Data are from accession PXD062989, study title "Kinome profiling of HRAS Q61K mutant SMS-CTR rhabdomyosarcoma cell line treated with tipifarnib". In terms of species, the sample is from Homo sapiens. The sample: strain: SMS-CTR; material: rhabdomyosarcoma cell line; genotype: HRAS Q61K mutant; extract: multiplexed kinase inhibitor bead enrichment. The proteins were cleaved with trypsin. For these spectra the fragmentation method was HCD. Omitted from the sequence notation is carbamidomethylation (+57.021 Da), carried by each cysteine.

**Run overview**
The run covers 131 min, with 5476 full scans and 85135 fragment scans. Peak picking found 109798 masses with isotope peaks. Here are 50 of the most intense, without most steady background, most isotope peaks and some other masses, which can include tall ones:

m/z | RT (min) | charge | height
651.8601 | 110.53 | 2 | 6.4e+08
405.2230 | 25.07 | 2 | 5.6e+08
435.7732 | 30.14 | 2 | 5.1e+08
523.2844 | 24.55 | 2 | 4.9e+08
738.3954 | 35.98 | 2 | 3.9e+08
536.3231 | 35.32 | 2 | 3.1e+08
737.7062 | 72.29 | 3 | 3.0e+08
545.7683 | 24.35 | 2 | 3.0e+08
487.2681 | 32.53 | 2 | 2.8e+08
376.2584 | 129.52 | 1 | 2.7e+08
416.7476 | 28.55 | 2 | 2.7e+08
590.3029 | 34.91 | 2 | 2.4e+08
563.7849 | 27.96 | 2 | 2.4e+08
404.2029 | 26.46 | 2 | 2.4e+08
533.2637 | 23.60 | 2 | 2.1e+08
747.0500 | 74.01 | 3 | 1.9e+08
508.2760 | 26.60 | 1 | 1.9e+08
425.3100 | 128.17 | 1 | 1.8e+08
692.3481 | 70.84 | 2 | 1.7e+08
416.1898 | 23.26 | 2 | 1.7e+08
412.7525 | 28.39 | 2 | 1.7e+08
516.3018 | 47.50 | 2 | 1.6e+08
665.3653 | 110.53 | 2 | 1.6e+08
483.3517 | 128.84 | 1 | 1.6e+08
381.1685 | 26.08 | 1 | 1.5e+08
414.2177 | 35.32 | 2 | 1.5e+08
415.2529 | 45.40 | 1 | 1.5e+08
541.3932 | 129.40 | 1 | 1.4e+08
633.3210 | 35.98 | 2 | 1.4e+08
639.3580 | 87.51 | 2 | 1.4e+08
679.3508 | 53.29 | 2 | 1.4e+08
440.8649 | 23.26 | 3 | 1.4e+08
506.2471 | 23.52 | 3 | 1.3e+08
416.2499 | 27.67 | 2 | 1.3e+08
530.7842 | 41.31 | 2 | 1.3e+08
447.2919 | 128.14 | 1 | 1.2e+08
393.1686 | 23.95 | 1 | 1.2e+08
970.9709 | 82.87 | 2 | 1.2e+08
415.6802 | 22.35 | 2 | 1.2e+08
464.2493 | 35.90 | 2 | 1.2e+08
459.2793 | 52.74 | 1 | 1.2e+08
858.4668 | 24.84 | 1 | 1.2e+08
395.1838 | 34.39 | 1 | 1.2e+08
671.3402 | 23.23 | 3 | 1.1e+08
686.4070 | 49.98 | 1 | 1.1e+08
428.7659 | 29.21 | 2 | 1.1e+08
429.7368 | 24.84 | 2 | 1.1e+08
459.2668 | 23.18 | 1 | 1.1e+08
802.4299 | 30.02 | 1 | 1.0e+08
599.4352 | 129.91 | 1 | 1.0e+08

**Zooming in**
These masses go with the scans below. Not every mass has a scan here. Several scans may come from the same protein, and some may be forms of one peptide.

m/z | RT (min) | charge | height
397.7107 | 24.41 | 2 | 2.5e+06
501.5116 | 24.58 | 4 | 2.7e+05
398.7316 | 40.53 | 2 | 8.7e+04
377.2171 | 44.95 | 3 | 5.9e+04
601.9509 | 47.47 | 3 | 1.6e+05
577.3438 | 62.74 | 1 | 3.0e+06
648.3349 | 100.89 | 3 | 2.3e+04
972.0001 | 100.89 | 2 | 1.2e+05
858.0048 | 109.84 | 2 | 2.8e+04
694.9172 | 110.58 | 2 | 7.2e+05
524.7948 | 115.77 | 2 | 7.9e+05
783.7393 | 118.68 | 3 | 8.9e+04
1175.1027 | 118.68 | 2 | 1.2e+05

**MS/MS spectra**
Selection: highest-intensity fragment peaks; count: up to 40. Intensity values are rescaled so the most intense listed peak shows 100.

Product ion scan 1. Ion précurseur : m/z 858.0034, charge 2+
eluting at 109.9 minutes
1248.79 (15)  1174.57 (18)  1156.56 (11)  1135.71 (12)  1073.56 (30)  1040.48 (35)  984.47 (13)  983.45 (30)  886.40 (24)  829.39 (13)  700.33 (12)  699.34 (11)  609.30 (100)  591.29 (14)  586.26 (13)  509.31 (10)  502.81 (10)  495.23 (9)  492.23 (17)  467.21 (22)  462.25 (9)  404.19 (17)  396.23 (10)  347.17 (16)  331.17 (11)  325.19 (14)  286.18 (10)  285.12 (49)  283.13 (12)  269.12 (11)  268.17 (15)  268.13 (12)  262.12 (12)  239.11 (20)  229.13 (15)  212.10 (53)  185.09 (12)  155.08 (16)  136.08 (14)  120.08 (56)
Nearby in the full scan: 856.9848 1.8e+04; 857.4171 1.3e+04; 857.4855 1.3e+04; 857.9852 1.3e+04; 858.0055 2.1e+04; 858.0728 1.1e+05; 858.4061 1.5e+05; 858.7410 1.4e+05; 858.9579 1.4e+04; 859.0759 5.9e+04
Matches: {"KPVIPVLSSTILPSTY": "60%", "none of these": "40%"}
Fragment annotation: 136.08 imm Y, 283.13 y2, 467.21 y4, 502.81 b10-18^2, 1135.71 b11, 1248.79 b12

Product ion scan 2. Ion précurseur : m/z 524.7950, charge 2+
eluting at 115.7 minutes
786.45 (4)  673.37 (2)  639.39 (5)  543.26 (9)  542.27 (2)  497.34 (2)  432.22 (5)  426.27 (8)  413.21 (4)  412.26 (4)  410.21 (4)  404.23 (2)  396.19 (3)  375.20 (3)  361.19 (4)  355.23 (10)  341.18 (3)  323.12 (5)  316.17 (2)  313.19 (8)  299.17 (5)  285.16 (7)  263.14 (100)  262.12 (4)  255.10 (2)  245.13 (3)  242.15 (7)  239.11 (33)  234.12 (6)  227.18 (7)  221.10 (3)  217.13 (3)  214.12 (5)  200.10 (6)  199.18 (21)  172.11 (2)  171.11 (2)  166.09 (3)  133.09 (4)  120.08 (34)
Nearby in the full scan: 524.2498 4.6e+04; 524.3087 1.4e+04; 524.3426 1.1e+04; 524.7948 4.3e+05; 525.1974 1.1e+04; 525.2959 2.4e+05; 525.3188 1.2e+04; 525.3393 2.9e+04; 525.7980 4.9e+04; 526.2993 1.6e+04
Matches: {"ILQAVNFPF": "99%"}
Fragment annotation: 120.08 imm F, 166.09 y1, 171.11 AV internal, 172.11 QA-28 internal, 199.18 a2, 200.10 QA internal, 214.12 VN internal, 227.18 b2, 234.12 NF-28 internal, 242.15 LQ internal, 245.13 y2-18, 262.12 NF internal, 263.14 y2, 285.16 AVN internal, 299.17 QAV internal, 313.19 LQA internal, 355.23 b3, 361.19 VNF internal, 410.21 y3, 412.26 LQAV internal, 413.21 QAVN internal, 426.27 b4, 432.22 AVNF internal, 639.39 b6, 786.45 b7

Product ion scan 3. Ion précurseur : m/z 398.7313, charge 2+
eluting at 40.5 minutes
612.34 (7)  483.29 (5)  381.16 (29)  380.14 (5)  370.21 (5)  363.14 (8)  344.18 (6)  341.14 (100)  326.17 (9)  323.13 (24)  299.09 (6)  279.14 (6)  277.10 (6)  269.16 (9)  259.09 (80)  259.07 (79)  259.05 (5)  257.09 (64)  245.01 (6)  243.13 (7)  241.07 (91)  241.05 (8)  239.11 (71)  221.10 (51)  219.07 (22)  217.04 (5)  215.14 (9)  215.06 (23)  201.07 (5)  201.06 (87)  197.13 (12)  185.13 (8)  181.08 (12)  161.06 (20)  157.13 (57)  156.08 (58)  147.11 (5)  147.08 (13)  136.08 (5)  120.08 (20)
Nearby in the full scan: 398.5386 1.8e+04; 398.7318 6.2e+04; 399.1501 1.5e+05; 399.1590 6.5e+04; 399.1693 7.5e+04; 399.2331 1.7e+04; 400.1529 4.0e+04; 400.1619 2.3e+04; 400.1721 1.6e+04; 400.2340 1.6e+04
Matches: {"AIELTLH": "85%", "none of these": "15%"}
Fragment annotation: 156.08 y1, 157.13 a2, 185.13 b2, 269.16 y2, 370.21 y3, 483.29 y4, 612.34 y5

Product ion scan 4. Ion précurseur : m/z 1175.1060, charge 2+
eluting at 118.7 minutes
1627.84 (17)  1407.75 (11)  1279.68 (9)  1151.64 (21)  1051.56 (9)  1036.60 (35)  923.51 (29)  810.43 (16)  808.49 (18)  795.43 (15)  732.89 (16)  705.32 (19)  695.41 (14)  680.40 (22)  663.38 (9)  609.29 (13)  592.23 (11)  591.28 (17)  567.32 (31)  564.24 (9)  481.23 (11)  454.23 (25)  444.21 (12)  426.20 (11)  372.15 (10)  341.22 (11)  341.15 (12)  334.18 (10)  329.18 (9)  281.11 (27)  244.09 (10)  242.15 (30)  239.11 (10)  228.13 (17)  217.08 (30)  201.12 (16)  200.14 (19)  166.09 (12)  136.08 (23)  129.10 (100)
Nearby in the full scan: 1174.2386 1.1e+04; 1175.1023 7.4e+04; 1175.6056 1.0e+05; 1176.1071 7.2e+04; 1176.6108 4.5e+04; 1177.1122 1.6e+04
Matches: {"DLKPENLLIDQQGYIQVTDF": "85%", "DLKPENLLIDQQGYLQVTDF": "15%"}
The I/L forms fit the peaks equally well.
Fragment annotation under the best match: 136.08 imm Y, 166.09 y1, 200.14 NL-28 internal, 201.12 a2, 217.08 TD internal, 228.13 NL internal, 242.15 IQ internal, 244.09 EN internal, 281.11 y2, 329.18 QVT internal, 334.18 GYI internal, 341.15 PEN internal, 341.22 NLL internal, 372.15 DQQ internal, 444.21 QVTD internal, 454.23 PENL internal, 481.23 y4, 567.32 b10-18^2, 591.28 y5-18, 609.29 y5, 680.40 PENLLI internal, 732.89 b13^2, 810.43 b7, 923.51 b8, 1036.60 b9, 1151.64 b10, 1279.68 b11, 1407.75 b12, 1627.84 b14

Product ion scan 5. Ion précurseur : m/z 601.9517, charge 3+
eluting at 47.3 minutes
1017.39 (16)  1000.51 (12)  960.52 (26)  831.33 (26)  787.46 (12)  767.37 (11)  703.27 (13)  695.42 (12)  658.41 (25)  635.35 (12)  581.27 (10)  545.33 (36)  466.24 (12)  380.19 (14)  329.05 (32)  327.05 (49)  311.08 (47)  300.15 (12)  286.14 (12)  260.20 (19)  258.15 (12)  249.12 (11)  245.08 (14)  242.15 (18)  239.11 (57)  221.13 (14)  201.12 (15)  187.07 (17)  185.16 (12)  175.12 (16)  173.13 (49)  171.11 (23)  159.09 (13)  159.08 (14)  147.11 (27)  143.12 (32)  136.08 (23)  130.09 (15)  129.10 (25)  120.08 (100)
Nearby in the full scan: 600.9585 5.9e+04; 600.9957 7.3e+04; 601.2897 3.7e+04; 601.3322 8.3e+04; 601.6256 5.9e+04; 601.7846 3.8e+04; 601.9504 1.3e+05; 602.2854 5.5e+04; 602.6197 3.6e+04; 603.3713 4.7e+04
Matches: {"FTDHSDAGADELGEVIK": "99%"}
Fragment annotation: 120.08 imm F, 129.10 y1-18, 130.09 y1-17, 147.11 y1, 221.13 a2, 249.12 b2, 260.20 y2, 286.14 GEV internal, 300.15 ELG internal, 545.33 y5, 658.41 y6, 703.27 b6, 787.46 y7, 831.33 b8, 1017.39 b10

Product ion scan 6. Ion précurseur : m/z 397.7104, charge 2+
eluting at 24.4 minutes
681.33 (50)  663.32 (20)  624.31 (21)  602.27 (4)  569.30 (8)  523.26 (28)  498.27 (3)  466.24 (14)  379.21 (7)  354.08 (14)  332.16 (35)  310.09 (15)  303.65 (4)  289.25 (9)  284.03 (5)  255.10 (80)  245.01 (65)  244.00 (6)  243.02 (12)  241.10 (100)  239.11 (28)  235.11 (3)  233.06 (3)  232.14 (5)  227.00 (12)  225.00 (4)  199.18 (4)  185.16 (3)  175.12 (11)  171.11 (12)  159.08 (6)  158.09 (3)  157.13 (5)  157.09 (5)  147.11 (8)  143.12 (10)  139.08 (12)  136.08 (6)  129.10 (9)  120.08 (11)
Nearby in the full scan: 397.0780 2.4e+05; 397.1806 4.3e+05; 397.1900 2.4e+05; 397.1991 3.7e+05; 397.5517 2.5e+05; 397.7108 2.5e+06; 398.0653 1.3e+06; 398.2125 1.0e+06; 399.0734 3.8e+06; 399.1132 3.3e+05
Matches: {"LGTGSFGR": "99%"}
Fragment annotation: 120.08 imm F, 143.12 a2, 158.09 y1-17, 171.11 b2, 175.12 y1, 232.14 y2, 303.65 y6-18^2, 332.16 y7-18^2, 379.21 y3, 466.24 y4, 523.26 y5, 624.31 y6, 663.32 y7-18, 681.33 y7

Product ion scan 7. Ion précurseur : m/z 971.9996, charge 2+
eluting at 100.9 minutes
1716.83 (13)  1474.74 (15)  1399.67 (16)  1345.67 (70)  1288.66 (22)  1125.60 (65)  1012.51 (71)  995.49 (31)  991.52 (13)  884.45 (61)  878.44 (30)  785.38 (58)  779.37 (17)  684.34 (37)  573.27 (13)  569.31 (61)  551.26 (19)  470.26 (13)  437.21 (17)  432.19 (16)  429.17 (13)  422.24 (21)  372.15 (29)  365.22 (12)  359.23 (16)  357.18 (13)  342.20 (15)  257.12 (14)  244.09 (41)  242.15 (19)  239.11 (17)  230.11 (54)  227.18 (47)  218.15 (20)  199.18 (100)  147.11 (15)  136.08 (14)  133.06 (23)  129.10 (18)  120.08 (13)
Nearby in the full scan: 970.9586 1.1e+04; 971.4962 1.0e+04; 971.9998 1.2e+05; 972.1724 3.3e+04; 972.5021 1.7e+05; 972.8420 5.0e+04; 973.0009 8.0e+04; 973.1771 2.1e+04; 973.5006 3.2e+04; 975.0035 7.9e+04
Matches: {"LIDQQGYIQVTDFGFAK": "85%", "LIDQQGYLQVTDFGFAK": "15%"}
The I/L forms fit the peaks equally well.
Fragment annotation under the best match: 120.08 imm F, 129.10 y1-18, 136.08 imm Y, 147.11 y1, 199.18 a2, 218.15 y2, 227.18 b2, 242.15 IQ internal, 244.09 DQ internal, 257.12 QQ internal, 342.20 b3, 357.18 IDQ internal, 365.22 y3, 372.15 DQQ internal, 422.24 y4, 429.17 DQQG internal, 470.26 b4, 569.31 y5, 684.34 y6, 785.38 y7, 884.45 y8, 995.49 y9-17, 1012.51 y9, 1125.60 y10, 1288.66 y11, 1345.67 y12, 1716.83 y15

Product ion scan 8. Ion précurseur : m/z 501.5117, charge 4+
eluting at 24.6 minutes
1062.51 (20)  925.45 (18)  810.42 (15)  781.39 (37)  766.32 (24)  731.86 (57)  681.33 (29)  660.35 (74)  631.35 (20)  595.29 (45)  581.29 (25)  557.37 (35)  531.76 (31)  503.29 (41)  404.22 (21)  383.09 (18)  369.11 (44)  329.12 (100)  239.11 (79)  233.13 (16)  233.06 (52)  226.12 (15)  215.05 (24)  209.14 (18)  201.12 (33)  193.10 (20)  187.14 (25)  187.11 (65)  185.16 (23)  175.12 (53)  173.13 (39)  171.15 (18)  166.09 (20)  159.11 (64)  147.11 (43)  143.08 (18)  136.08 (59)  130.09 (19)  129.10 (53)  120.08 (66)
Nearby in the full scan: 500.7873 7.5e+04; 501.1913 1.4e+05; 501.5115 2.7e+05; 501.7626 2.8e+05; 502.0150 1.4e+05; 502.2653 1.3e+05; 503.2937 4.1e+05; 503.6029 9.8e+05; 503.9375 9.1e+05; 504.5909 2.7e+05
Matches: {"AAISVVTAEVHDSKPHEGR": "99%"}
Fragment annotation: 143.08 b2, 175.12 y1, 531.76 y9^2, 581.29 y10^2, 595.29 y5, 681.33 y12^2, 731.86 y13^2, 781.39 y14^2, 810.42 y7, 925.45 y8, 1062.51 y9

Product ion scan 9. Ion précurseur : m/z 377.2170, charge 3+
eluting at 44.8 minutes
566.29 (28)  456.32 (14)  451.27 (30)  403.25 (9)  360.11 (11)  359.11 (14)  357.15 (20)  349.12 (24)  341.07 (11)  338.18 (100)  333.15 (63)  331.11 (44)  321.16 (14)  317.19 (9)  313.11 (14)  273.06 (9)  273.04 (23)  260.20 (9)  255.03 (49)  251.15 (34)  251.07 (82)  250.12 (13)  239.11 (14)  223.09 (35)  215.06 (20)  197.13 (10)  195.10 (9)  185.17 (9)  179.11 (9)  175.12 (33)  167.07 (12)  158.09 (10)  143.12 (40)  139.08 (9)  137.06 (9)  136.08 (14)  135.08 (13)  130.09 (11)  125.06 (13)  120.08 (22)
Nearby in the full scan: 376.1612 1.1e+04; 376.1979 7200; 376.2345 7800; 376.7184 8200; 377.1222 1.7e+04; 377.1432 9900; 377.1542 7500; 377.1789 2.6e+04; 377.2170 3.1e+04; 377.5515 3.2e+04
Matches: {"LHSLDLIYR": "98%"}
Fragment annotation: 136.08 imm Y, 158.09 y1-17, 175.12 y1, 251.15 b2, 321.16 y2-17, 338.18 b3, 451.27 b4, 566.29 b5

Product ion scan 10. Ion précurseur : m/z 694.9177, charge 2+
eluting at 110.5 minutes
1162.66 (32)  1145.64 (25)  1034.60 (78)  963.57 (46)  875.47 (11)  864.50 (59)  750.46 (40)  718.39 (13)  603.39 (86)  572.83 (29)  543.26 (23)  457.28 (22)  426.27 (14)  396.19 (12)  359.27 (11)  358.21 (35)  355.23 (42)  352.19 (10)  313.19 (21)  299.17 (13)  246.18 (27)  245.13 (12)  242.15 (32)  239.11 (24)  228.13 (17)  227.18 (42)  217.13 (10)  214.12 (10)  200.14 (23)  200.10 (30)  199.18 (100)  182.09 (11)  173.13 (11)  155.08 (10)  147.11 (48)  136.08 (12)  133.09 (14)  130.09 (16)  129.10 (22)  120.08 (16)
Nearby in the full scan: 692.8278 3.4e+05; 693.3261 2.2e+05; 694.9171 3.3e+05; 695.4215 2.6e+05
Compared with scan 2, this peptide measures about 340.25 Da heavier. The peaks in common include that scan's b2, b3 and b4. Moved by the same mass: scan 2's y2 to 603.39 (y5 here), y3 to 750.46 (y6 here).
Matches: {"ILQAVNFPFLVK": "99%"}
Fragment annotation: 120.08 imm F, 129.10 y1-18, 130.09 y1-17, 147.11 y1, 199.18 a2, 200.10 QA internal, 214.12 VN internal, 217.13 FP-28 internal, 227.18 b2, 242.15 LQ internal, 245.13 FP internal, 246.18 y2, 299.17 QAV internal, 313.19 LQA internal, 355.23 b3, 358.21 PFL internal, 359.27 y3, 426.27 b4, 457.28 PFLV internal, 603.39 y5, 750.46 y6, 864.50 y7, 963.57 y8, 1034.60 y9, 1145.64 y10-17, 1162.66 y10

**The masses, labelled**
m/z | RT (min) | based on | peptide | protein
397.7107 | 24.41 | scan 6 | LGTGSFGR | PRKACA (or a close relative)
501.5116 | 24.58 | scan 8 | AAISVVTAEVHDSKPHEGR | MERTK
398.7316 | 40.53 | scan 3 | AIELTLH | MERTK
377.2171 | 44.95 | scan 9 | LHSLDLIYR | PRKACA (or a close relative)
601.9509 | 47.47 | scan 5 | FTDHSDAGADELGEVIK | SET
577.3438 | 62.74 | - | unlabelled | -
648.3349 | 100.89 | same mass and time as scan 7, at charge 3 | LIDQQGYIQVTDFGFAK | PRKACA (or a close relative)
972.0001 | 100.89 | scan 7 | LIDQQGYIQVTDFGFAK | PRKACA (or a close relative)
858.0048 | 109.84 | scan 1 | KPVIPVLSSTILPSTY (uncertain) | PIK3R4, if the peptide is right
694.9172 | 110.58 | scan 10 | ILQAVNFPFLVK | PRKACA
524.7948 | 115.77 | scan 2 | ILQAVNFPF | PRKACA (or a close relative)
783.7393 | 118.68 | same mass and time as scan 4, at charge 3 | DLKPENLLIDQQGYIQVTDF | PRKACA (or a close relative)
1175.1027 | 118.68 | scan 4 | DLKPENLLIDQQGYIQVTDF | PRKACA (or a close relative)

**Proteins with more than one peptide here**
- Scans 2, 4, 6, 7, 9 and 10: 6 peptides of cAMP-dependent protein kinase catalytic subunit alpha (PRKACA, P17612). These scans cover residues 50-57, 95-106 and 158-190 of its 351 residues. 5 of the peptides could also come from a close relative.
- Scans 3 and 8: 2 peptides of Tyrosine-protein kinase Mer (MERTK, Q12866). These scans cover residues 559-565 and 910-928 of its 999 residues.